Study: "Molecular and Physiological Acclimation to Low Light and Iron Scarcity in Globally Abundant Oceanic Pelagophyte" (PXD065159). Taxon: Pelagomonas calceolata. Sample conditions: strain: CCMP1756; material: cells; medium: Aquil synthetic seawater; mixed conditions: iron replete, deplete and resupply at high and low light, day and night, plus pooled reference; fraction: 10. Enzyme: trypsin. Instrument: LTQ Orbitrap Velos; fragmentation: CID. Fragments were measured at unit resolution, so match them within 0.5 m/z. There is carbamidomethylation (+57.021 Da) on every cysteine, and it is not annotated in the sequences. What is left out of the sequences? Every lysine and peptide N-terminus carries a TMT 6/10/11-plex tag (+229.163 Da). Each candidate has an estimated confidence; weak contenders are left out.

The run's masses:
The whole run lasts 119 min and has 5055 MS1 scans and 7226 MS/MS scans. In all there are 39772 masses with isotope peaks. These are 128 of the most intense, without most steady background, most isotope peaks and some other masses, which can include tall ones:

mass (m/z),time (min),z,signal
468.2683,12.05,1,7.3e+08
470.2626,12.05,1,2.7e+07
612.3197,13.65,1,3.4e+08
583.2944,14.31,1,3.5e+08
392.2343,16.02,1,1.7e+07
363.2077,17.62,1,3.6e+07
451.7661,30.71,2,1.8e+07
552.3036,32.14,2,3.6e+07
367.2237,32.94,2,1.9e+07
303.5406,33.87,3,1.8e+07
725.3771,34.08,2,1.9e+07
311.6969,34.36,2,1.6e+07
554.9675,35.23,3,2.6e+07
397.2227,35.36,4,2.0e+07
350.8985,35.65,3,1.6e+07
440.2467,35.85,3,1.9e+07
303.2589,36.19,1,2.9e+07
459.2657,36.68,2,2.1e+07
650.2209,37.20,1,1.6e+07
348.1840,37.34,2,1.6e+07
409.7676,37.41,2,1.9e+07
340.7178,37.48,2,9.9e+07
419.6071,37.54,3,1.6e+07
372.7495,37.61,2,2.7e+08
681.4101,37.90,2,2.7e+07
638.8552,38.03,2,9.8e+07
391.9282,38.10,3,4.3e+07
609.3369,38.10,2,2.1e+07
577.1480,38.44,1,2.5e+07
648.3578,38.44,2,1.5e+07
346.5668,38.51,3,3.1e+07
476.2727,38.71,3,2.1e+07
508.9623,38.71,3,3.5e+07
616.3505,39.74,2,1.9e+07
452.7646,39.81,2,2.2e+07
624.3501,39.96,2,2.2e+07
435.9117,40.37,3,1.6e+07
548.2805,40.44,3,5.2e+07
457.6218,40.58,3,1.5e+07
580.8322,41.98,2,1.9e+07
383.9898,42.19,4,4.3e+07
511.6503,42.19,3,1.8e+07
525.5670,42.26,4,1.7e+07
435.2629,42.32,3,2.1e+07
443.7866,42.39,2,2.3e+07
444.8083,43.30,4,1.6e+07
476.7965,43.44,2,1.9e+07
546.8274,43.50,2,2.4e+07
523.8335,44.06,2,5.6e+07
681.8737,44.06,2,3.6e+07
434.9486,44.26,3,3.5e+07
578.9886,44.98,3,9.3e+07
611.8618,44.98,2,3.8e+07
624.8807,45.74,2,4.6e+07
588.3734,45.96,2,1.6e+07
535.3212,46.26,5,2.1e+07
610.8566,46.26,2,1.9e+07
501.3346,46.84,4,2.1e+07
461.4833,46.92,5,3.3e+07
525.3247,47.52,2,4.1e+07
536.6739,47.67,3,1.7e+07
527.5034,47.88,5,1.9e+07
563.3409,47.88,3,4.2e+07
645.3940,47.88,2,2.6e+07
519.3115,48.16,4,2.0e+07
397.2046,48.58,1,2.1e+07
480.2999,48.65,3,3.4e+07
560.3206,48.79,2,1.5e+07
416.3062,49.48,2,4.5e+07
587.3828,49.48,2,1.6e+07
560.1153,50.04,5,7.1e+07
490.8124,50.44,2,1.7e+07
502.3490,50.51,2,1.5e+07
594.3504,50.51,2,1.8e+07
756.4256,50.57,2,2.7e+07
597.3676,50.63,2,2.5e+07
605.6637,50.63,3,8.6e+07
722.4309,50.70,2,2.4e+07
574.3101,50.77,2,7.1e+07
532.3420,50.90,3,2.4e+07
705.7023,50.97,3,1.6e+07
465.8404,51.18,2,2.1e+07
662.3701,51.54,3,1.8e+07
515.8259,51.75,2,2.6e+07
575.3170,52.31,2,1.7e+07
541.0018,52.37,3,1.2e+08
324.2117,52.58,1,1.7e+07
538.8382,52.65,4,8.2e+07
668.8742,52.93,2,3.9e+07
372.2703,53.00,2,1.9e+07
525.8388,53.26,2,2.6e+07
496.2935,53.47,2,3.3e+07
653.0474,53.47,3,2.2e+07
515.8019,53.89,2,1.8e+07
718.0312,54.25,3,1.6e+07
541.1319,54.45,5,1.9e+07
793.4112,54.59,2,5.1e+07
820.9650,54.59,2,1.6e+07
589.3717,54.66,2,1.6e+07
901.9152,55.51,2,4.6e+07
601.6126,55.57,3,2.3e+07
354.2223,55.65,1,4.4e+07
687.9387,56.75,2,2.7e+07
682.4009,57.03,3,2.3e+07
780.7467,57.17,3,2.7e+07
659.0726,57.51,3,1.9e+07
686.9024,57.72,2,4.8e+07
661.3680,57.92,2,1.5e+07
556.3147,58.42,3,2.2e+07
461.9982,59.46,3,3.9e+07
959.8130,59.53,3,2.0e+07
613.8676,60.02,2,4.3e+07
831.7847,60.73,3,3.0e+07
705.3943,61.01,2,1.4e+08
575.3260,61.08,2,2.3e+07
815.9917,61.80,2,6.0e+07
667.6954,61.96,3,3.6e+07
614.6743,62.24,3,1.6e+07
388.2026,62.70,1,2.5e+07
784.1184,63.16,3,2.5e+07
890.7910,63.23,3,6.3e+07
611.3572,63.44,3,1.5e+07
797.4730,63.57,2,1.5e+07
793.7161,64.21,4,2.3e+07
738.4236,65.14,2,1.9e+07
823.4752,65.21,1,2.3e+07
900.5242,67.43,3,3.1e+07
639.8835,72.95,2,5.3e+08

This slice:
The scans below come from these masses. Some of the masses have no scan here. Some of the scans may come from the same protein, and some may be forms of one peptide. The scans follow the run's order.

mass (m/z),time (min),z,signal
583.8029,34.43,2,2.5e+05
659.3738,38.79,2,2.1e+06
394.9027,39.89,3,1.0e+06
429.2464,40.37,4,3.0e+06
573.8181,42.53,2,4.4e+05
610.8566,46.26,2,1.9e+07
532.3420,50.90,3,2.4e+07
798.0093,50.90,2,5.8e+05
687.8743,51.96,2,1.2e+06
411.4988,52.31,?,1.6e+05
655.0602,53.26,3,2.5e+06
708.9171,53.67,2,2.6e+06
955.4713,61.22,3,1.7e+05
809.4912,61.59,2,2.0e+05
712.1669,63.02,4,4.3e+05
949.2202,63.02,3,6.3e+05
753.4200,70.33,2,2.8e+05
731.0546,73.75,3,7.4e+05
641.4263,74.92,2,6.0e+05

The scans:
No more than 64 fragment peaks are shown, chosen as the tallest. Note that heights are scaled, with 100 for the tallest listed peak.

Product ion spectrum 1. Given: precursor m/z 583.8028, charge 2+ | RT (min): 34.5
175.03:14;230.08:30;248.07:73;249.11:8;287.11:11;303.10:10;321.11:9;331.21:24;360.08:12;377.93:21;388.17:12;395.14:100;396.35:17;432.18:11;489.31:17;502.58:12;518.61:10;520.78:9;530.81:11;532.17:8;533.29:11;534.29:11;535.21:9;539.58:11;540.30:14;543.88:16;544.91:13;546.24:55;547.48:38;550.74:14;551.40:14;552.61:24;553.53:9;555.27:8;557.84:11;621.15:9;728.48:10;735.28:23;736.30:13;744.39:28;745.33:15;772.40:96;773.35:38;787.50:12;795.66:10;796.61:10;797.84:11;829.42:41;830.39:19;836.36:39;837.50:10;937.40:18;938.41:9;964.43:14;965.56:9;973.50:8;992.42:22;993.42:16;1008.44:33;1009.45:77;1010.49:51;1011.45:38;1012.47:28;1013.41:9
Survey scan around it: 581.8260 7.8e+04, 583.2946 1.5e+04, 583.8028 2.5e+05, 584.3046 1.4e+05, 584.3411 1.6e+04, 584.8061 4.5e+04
Fragment matches:
395.14  y(3)
772.40  b(6)
546.24  b(4)
829.42  b(7)
836.36  y(8)
773.35  b(6) 13C
331.21  b(1)
735.28  y(7)
992.42  b(8)
830.39  b(7) 13C
489.31  b(3)
993.42  b(8) 13C
175.03  y(1)
736.30  y(7) 13C
432.18  b(2)
303.10  a(1)
837.50  y(8) 13C
321.11  y(2)-NH3
621.15  y(5)
Call: TTGGPEGYR, very high, 99%

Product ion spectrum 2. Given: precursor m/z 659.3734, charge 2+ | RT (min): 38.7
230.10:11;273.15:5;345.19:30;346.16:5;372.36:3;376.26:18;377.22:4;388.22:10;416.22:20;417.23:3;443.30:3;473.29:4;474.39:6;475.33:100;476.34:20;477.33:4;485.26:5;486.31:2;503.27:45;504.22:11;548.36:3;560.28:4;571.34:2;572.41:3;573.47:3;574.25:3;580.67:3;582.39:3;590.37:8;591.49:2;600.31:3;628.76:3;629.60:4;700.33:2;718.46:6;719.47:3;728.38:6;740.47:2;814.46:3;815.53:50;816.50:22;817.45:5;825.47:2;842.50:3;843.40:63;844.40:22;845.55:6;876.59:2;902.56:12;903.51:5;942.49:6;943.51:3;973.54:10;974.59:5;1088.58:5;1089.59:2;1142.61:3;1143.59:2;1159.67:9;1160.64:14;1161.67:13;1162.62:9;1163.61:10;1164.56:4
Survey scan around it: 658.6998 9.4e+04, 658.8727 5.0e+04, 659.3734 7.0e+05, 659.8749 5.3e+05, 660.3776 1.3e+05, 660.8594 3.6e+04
Fragment matches:
475.33  y(2)
843.40  b(7)
815.53  y(6)
503.27  b(3)
345.19  b(1)
816.50  y(6) 13C
844.40  b(7) 13C
416.22  b(2)
476.34  y(2) 13C
376.26  y(1)
902.56  y(7)
504.22  b(3) 13C
973.54  y(8)
388.22  a(2)
590.37  y(3)
718.46  y(5)
942.49  b(8)
728.38  b(6)
903.51  y(7) 13C
485.26  b(3)-H2O
974.59  y(8) 13C
377.22  y(1) 13C
417.23  b(2) 13C
719.47  y(5) 13C
943.51  b(8) 13C
600.31  b(4)
582.39  b(4)-H2O
825.47  b(7)-H2O
486.31  b(3)-H2O 13C
591.49  y(3) 13C
Call: DASPGADVK, very high, 99%

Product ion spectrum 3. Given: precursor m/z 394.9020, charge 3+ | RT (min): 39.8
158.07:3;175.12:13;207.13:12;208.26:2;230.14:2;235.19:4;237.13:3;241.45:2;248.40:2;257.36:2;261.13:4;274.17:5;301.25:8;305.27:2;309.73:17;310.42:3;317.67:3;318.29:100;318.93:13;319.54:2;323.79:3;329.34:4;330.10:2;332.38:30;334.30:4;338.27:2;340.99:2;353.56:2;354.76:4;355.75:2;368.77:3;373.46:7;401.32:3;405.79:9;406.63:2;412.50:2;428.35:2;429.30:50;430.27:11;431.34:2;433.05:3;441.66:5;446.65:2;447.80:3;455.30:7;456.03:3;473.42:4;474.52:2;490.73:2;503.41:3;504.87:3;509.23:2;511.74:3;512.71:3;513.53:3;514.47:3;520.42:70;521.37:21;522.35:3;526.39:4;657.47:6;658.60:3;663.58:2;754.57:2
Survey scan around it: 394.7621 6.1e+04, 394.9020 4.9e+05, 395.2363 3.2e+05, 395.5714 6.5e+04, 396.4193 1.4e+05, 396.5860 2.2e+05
Fragment matches:
520.42  y(4)
429.30  b(2)
332.38  b(4)++
521.37  y(4) 13C
175.12  y(1)
430.27  b(2) 13C
405.79  b(5)++
301.25  b(1)
455.30  b(6)++
657.47  y(5)
274.17  y(2)
526.39  b(3)
658.60  y(5) 13C
504.87  b(7)++
401.32  a(2)
754.57  y(6)
Call: AQPHFVVR, very high, 99%

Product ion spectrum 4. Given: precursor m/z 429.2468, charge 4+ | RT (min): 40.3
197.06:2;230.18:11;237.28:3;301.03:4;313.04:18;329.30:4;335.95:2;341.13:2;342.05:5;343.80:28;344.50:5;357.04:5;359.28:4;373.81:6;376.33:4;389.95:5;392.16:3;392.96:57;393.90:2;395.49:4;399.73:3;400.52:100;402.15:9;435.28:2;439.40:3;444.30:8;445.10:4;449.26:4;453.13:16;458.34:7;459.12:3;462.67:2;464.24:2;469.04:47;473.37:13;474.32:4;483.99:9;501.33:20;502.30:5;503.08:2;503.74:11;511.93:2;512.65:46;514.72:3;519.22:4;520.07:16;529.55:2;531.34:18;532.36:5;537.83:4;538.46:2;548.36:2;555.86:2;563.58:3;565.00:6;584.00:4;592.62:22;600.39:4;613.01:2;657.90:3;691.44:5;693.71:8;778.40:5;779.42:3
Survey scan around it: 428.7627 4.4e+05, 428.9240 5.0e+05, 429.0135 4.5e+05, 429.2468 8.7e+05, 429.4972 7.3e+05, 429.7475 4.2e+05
Fragment matches:
400.52  y(5)++
469.04  y(6)++
512.65  y(7)++
343.80  y(4)++
592.62  y(8)++
313.04  y(6)+++
531.34  b(3)
473.37  y(2)
693.71  y(10)++
778.40  b(5)
691.44  b(4)
532.36  b(3) 13C
376.33  y(1)
329.30  b(1)
474.32  y(2) 13C
359.28  y(1)-NH3
657.90  y(9)++
779.42  b(5) 13C
Call: VAMCSHLGRPK, very high, 99%

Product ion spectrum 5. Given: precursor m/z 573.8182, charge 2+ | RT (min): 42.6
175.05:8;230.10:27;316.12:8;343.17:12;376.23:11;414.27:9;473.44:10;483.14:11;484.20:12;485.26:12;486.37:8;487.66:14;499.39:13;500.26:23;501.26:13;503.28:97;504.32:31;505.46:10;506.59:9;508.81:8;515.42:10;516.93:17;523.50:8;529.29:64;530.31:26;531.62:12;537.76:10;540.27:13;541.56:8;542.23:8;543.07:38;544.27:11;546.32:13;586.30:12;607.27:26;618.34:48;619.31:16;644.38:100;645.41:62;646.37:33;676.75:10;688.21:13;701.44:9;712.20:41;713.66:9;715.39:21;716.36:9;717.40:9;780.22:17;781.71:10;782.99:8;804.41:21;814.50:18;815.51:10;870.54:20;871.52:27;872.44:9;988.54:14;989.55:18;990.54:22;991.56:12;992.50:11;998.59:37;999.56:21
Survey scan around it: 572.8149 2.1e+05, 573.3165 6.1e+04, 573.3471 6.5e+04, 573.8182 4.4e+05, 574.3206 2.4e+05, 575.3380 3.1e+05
Fragment matches:
644.38  b(4)
503.28  y(5)
529.29  b(3)
618.34  y(6)
504.32  y(5) 13C
871.52  b(7)
530.31  b(3) 13C
804.41  y(8)
715.39  b(5)
814.50  b(6)
619.31  y(6) 13C
343.17  b(1)
485.26  y(5)-H2O
815.51  b(6) 13C
414.27  b(2)
872.44  b(7) 13C
175.05  y(1)
Call: LADDAVGTR, very high, 99%

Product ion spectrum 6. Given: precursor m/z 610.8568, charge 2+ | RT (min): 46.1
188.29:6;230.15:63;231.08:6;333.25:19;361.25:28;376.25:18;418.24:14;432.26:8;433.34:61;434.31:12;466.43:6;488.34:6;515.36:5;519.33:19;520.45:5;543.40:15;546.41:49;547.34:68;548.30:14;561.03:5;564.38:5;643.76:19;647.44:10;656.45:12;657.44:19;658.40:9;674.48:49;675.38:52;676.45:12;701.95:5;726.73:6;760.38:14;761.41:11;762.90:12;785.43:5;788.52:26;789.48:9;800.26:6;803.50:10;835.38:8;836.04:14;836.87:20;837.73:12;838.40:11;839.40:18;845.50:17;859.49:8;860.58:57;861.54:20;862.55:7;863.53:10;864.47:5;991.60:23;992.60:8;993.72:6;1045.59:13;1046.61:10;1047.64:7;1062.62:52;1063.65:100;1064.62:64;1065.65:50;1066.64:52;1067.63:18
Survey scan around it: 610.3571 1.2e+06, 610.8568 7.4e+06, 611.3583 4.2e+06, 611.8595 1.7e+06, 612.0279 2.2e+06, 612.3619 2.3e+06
Fragment matches:
547.34  b(3)
433.34  y(2)
860.58  y(6)
675.38  b(4)
546.41  y(3)
674.48  y(4)
361.25  b(1)
788.52  b(5)
861.54  y(6) 13C
519.33  a(3)
333.25  a(1)
657.44  y(4)-NH3 or b(4)-H2O
376.25  y(1)
845.50  b(6)
548.30  b(3) 13C
418.24  b(2)
656.45  y(4)-H2O
434.31  y(2) 13C
676.45  b(4) 13C
803.50  y(5)
789.48  b(5) 13C
785.43  y(5)-H2O
Call: MGEQLGK, very high, 99%

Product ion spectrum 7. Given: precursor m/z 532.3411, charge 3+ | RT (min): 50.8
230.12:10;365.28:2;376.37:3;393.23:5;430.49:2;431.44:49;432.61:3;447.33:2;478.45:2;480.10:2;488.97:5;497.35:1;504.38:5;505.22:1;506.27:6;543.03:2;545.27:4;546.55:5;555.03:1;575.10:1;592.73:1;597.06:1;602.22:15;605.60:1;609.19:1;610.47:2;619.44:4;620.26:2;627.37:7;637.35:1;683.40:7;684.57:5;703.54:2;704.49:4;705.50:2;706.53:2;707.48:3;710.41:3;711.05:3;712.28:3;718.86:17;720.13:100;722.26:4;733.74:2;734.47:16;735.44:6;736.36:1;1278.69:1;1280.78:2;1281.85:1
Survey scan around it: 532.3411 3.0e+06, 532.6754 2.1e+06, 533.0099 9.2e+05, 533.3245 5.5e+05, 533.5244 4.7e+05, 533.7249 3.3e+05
Fragment matches:
431.44  y(4)++
734.47  b(4)
602.22  y(7)++
735.44  b(4) 13C
506.27  b(2)
393.23  b(1)
546.55  b(5)++
488.97  y(5)++
504.38  y(3)
619.44  b(3)
545.27  y(6)++
376.37  y(1)
620.26  b(3) 13C
505.22  y(3) 13C
Call: YLLDKGAK, very high, 99%

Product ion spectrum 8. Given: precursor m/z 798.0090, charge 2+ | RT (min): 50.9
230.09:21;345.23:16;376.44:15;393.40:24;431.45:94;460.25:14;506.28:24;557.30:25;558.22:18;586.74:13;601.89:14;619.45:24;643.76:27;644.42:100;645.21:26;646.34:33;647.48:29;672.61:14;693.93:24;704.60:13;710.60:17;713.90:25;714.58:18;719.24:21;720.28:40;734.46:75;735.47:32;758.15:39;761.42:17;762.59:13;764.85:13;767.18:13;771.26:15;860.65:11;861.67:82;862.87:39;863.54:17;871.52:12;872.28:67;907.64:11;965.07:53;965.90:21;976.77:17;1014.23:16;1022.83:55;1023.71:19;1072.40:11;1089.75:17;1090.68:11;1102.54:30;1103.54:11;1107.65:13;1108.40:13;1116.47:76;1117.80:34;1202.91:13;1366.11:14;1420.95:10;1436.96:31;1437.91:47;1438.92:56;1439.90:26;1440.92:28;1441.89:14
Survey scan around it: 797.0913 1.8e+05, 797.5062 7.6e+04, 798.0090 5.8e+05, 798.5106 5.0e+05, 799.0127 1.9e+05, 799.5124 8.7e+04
The same neutral mass as scan 7, at another charge and at about the same time. The peaks in common include that scan's b(1), b(2), b(3), b(4), y(1) and y(4)++.
Fragment matches:
431.45  y(4)++
861.67  y(4)
734.46  b(4)
862.87  y(4) 13C
735.47  b(4) 13C
506.28  b(2)
393.40  b(1)
619.45  b(3)
976.77  y(5)
1089.75  y(6)
376.44  y(1)
1202.91  y(7)
1090.68  y(6) 13C
Call: YLLDKGAK, very high, 98%

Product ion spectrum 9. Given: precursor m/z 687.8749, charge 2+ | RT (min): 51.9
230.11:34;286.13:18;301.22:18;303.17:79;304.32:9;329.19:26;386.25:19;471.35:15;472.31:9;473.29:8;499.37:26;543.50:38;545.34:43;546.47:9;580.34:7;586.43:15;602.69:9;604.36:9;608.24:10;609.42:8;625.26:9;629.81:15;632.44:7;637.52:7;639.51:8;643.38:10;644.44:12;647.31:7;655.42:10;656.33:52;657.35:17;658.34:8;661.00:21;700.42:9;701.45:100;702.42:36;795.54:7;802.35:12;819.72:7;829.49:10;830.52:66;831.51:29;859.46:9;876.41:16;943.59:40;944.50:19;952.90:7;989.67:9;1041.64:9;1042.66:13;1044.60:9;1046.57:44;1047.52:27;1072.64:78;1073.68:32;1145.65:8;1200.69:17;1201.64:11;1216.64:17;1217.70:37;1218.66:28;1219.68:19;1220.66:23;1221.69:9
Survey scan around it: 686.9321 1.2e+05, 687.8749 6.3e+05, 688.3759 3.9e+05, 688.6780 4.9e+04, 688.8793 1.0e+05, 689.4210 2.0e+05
Fragment matches:
701.45  b(5)
303.17  y(2)
1072.64  b(8)
830.52  b(6)
1046.57  y(9)
545.34  y(4)
943.59  b(7)
702.42  b(5) 13C
1073.68  b(8) 13C
831.51  b(6) 13C
1047.52  y(9) 13C
329.19  b(1)
499.37  b(3)
386.25  b(2)
944.50  b(7) 13C
301.22  a(1)
1200.69  b(9)
876.41  y(7)
586.43  b(4)
471.35  a(3)
1201.64  b(9) 13C
989.67  y(8)
1044.60  a(8)
546.47  y(4) 13C
859.46  y(7)-NH3
Call: VGLSDELEQR, very high, 99%

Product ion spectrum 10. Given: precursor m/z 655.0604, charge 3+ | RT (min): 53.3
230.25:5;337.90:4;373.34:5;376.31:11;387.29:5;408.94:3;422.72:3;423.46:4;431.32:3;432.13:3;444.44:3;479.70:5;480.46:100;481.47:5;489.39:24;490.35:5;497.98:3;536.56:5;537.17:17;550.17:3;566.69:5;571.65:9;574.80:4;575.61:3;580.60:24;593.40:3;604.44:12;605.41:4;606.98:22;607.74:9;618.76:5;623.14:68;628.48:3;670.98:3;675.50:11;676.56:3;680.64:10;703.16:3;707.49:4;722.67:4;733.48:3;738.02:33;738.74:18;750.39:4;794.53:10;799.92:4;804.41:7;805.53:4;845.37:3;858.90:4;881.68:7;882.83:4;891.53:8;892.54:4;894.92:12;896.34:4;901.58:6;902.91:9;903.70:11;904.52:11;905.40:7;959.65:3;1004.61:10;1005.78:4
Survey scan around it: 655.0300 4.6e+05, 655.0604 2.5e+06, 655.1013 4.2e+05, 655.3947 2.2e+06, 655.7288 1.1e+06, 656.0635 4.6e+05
Fragment matches:
480.46  b(5)++
738.02  b(10)++
489.39  y(2)
580.60  b(7)++
537.17  b(6)++
604.44  y(3)
376.31  y(1)
675.50  y(4)
680.64  b(9)++
1004.61  y(7)
794.53  b(11)++
571.65  b(7)-H2O++
891.53  y(6)
804.41  y(5)
490.35  y(2) 13C
1005.78  y(7) 13C
892.54  y(6) 13C
805.53  y(5) 13C
605.41  y(3) 13C
676.56  y(4) 13C
959.65  b(5)
Call: KSVADLSEADLK, very high, 99%

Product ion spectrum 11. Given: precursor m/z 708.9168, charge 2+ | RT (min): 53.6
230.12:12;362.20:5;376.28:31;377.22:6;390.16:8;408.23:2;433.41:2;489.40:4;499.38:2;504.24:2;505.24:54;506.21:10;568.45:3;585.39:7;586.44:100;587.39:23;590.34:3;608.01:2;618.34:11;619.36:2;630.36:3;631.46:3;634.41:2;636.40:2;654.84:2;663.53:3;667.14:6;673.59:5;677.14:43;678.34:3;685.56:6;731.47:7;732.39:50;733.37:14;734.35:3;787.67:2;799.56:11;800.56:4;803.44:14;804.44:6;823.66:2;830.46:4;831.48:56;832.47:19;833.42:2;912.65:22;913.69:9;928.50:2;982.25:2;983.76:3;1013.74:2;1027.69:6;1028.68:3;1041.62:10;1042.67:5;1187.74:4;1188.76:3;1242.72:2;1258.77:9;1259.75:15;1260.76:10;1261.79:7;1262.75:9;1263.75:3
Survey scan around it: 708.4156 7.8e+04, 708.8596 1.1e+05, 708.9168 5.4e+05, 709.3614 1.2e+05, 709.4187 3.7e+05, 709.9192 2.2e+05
Fragment matches:
586.44  y(3)
831.48  b(5)
505.24  b(2)
732.39  b(4)
376.28  y(1)
587.39  y(3) 13C
912.65  y(6)
832.47  b(5) 13C
803.44  a(5)
733.37  b(4) 13C
618.34  b(3)
799.56  y(5)
506.21  b(2) 13C
1041.62  b(7)
913.69  y(6) 13C
390.16  b(1)
685.56  y(4)
377.22  y(1) 13C
1027.69  y(7)
1042.67  b(7) 13C
362.20  a(1)
489.40  y(2)
800.56  y(5) 13C
568.45  y(3)-H2O
590.34  a(3)
1028.68  y(7) 13C
619.36  b(3) 13C
928.50  b(6)
Call: CDLNVPIK, very high, 99%

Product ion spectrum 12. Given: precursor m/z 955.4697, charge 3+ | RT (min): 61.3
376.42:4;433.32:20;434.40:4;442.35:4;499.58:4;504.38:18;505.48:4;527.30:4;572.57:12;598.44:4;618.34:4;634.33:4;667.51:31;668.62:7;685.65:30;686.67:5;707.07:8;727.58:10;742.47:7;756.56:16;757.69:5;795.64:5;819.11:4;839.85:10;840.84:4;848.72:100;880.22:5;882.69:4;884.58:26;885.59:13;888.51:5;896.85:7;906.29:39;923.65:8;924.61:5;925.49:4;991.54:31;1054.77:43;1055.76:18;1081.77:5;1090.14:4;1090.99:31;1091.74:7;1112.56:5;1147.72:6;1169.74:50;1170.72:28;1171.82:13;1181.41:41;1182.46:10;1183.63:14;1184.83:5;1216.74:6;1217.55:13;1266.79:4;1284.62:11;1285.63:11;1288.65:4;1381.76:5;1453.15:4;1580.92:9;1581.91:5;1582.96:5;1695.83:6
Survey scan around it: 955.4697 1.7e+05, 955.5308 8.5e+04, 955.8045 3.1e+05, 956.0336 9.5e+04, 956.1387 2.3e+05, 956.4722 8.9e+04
Fragment matches:
848.72  y(14)++
1169.74  b(9)
1054.77  b(8)
1181.41  b(20)++
906.29  y(15)++
667.51  y(4)
1090.99  y(19)++
685.65  b(4)
1170.72  b(9) 13C
884.58  b(6)
433.32  y(2)
1055.76  b(8) 13C
504.38  y(3)
756.56  b(5)
885.59  b(6) 13C
572.57  b(3)
1284.62  y(10)
1285.63  y(10) 13C
839.85  y(14)-H2O++ or y(14)-NH3++
1580.92  b(13)
707.07  y(11)++
923.65  b(7)-H2O
742.47  y(12)++
668.62  y(4) 13C
1695.83  y(14)
1216.74  b(21)++
795.64  y(5)
757.69  b(5) 13C
686.67  b(4) 13C
1381.76  b(11)
1112.56  y(8)
1581.91  b(13) 13C
1081.77  y(19)-H2O++
1266.79  b(10)
505.48  y(3) 13C
376.42  y(1)
499.58  y(7)++
882.69  y(6)
434.40  y(2) 13C
Call: DNLIAQGLDPDAQGDDDSQYAGK, very high, 99%

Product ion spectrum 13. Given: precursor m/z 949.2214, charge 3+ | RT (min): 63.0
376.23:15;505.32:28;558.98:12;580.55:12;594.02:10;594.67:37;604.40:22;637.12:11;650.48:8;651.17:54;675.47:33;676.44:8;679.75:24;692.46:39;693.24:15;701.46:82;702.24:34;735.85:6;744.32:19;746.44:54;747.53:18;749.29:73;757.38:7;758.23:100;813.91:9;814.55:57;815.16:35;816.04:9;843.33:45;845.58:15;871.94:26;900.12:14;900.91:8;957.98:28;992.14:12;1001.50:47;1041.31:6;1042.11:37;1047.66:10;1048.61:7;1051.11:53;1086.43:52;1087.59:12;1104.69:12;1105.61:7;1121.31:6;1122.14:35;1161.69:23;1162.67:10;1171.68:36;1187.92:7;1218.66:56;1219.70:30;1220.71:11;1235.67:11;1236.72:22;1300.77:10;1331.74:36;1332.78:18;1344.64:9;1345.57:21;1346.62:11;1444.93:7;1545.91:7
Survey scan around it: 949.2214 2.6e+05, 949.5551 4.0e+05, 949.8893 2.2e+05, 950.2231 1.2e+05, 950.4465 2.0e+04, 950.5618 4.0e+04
Fragment matches:
758.23  b(10)++
701.46  b(9)++
814.55  b(11)++
1218.66  y(11)
651.17  b(8)++
746.44  y(5)
1086.43  b(18)++
1001.50  b(16)++
843.33  b(12)++
594.67  b(7)++
1331.74  y(12)
675.47  y(4)
1219.70  y(11) 13C
505.32  y(2)
957.98  b(15)++
871.94  b(13)++
1161.69  y(10)
604.40  y(3)
747.53  y(5) 13C
1332.78  y(12) 13C
845.58  y(6)
376.23  y(1)
900.12  b(14)++
992.14  b(16)-H2O++
558.98  b(6)++
1104.69  y(9)
1235.67  b(21)++
1300.77  b(8)
1162.67  y(10) 13C
1047.66  y(8)
676.44  y(4) 13C
1444.93  y(13)
1048.61  y(8) 13C
1187.92  y(20)++
1545.91  y(14)
1105.61  y(9) 13C
Call: ELTEKGAITIIGGGDSVAAVEK, very high, 99%

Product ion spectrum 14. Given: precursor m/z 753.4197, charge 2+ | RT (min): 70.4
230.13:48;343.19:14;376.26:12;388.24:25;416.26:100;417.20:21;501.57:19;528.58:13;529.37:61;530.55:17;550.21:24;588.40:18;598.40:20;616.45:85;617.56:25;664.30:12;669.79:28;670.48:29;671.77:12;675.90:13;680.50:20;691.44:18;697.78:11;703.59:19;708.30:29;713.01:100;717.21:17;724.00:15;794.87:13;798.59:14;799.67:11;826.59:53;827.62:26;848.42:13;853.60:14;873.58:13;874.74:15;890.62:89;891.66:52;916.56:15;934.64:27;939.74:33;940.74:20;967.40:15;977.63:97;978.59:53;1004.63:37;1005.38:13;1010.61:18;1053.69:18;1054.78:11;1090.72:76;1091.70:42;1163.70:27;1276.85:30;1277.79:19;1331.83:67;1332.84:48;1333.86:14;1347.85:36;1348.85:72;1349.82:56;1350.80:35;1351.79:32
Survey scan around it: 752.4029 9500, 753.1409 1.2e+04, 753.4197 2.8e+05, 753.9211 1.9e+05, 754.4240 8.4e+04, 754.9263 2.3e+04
Fragment matches:
416.26  b(1)
977.63  y(8)
890.62  y(7)
616.45  b(3)
1090.72  y(9)
1331.83  b(9)
529.37  b(2)
826.59  b(5)
978.59  y(8) 13C
891.66  y(7) 13C
1332.84  b(9) 13C
1091.70  y(9) 13C
939.74  b(6)
827.62  b(5) 13C
617.56  b(3) 13C
388.24  a(1) or y(6)-H2O++
417.20  b(1) 13C
680.50  y(5)
598.40  b(3)-H2O
940.74  b(6) 13C
501.57  a(2)
1053.69  b(7)
588.40  a(3)
530.55  b(2) 13C
798.59  a(5)
873.58  y(7)-NH3
1054.78  b(7) 13C
Call: WLSPILNYDR, very high, 99%

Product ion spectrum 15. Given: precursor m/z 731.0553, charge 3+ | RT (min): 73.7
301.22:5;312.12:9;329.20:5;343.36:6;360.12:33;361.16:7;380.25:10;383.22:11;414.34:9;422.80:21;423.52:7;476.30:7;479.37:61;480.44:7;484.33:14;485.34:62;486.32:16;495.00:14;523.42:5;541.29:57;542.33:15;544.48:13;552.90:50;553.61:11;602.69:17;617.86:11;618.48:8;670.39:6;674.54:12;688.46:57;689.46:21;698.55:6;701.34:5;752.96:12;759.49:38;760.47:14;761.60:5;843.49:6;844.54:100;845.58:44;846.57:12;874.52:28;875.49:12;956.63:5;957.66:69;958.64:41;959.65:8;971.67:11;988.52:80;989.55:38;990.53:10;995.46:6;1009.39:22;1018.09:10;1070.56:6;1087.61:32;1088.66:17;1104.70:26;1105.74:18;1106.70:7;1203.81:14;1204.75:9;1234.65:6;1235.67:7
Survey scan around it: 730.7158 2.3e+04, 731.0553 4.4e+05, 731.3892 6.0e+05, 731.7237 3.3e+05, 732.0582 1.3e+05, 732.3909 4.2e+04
Fragment matches:
844.54  b(6)
988.52  y(9)
957.66  b(7)
485.34  b(3)
479.37  b(7)++
688.46  y(6)
541.29  y(5)
552.90  b(8)++
845.58  b(6) 13C
958.64  b(7) 13C
989.55  y(9) 13C
759.49  y(7)
1087.61  y(10)
874.52  y(8)
1104.70  b(8)
1009.39  b(17)++
422.80  b(6)++
689.46  y(6) 13C
1105.74  b(8) 13C
1088.66  y(10) 13C
602.69  b(9)++
486.32  b(3) 13C
542.33  y(5) 13C
1203.81  b(9)
484.33  y(4)
495.00  y(9)++
760.47  y(7) 13C
544.48  y(10)++
674.54  y(12)++
875.49  y(8) 13C
383.22  y(3)
617.86  y(11)++
380.25  y(7)++
414.34  b(2)
1204.75  b(9) 13C
312.12  y(2)
1070.56  y(10)-NH3
670.39  y(6)-H2O
1234.65  y(11)
343.36  b(1)
523.42  y(5)-H2O
Call: LAAPFDLFVNDAFGTAHR, very high, 99%

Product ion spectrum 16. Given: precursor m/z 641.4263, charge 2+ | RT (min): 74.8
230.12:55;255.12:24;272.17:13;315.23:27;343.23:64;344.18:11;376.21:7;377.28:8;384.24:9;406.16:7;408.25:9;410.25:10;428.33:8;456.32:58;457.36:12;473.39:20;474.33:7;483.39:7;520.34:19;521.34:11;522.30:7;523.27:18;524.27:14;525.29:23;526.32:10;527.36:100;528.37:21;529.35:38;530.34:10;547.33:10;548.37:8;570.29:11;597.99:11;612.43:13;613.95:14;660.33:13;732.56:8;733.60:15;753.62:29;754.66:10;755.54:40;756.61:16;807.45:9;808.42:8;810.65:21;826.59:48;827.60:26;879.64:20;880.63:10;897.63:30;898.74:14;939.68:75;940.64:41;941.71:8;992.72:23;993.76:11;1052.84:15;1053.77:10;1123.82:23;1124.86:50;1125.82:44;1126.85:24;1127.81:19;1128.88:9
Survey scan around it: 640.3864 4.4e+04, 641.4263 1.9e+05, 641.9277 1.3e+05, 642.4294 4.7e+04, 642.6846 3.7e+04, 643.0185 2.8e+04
Fragment matches:
527.36  b(3)
939.68  y(9)
343.23  b(1)
456.32  b(2)
826.59  y(8)
940.64  y(9) 13C
755.54  y(7)
529.35  y(5)
897.63  b(7)
753.62  b(5)
315.23  a(1)
827.60  y(8) 13C
992.72  b(8)-H2O
528.37  b(3) 13C
810.65  b(6)
879.64  b(7)-H2O
756.61  y(7) 13C
898.74  b(7) 13C
272.17  y(2)
612.43  a(4)
457.36  b(2) 13C
993.76  b(8)-H2O 13C
880.63  b(7)-H2O 13C
530.34  y(5) 13C
754.66  b(5) 13C
428.33  a(2)
Call: LLALLGSIPR, very high, 99%

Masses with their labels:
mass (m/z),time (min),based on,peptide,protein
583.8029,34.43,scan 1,TTGGPEGYR,Beta-hexosaminidase bacterial type N-terminal domain-containing protein (A0A7S4E820)
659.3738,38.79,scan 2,DASPGADVK,methionine--tRNA ligase (A0A7S4E9B1)
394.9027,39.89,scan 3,AQPHFVVR,methionine--tRNA ligase (A0A7S4E9B1)
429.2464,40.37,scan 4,VAMCSHLGRPK,Phosphoglycerate kinase (A0A7S4E910)
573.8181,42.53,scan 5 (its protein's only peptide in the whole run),LADDAVGTR,EF-hand domain-containing protein (A0A8J2SKQ1) (rests on one peptide)
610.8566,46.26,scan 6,MGEQLGK,Phosphoglycerate kinase (A0A7S4E910)
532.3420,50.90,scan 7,YLLDKGAK,Phosphoglycerate kinase (A0A7S4E910)
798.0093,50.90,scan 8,YLLDKGAK,Phosphoglycerate kinase (A0A7S4E910)
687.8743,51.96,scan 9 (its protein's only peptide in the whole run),VGLSDELEQR,"Succinate dehydrogenase assembly factor 2, mitochondrial (A0A7S4EEB6) (rests on one peptide)"
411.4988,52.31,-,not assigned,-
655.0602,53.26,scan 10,KSVADLSEADLK,Phosphoglycerate kinase (A0A7S4E910)
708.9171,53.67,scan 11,CDLNVPIK,Phosphoglycerate kinase (A0A7S4E910)
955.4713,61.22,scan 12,DNLIAQGLDPDAQGDDDSQYAGK,methionine synthase (A0A8J2X778)
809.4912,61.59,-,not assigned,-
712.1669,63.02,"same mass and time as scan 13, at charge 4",ELTEKGAITIIGGGDSVAAVEK,Phosphoglycerate kinase (A0A7S4E910)
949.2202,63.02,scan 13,ELTEKGAITIIGGGDSVAAVEK,Phosphoglycerate kinase (A0A7S4E910)
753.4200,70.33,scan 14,WLSPILNYDR,methionine synthase (A0A8J2X778)
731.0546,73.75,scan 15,LAAPFDLFVNDAFGTAHR,Phosphoglycerate kinase (A0A7S4E910)
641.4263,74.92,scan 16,LLALLGSIPR,Beta-hexosaminidase bacterial type N-terminal domain-containing protein (A0A7S4E820)

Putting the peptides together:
- Scans 1 and 16: 2 peptides of Beta-hexosaminidase bacterial type N-terminal domain-containing protein (PCAL00307_LOCUS12126, A0A7S4E820). These scans cover residues 136-145 and 349-357 of its 1061 residues.
- Scans 2 and 3: 2 peptides of methionine--tRNA ligase (PCAL00307_LOCUS13405, A0A7S4E9B1). These scans cover residues 580-588 and 918-925 of its 954 residues.
- Scans 4, 6, 7, 8, 10, 11, 13 and 15: 7 peptides of Phosphoglycerate kinase (PCAL00307_LOCUS12617, A0A7S4E910). These scans cover residues 34-45, 53-60, 79-97, 113-119, 167-184 and 374-395 of its 430 residues.
- Scans 12 and 14: 2 peptides of methionine synthase (PECAL_6P10340, A0A8J2X778). These scans cover residues 1611-1633 and 2111-2120 of its 2120 residues.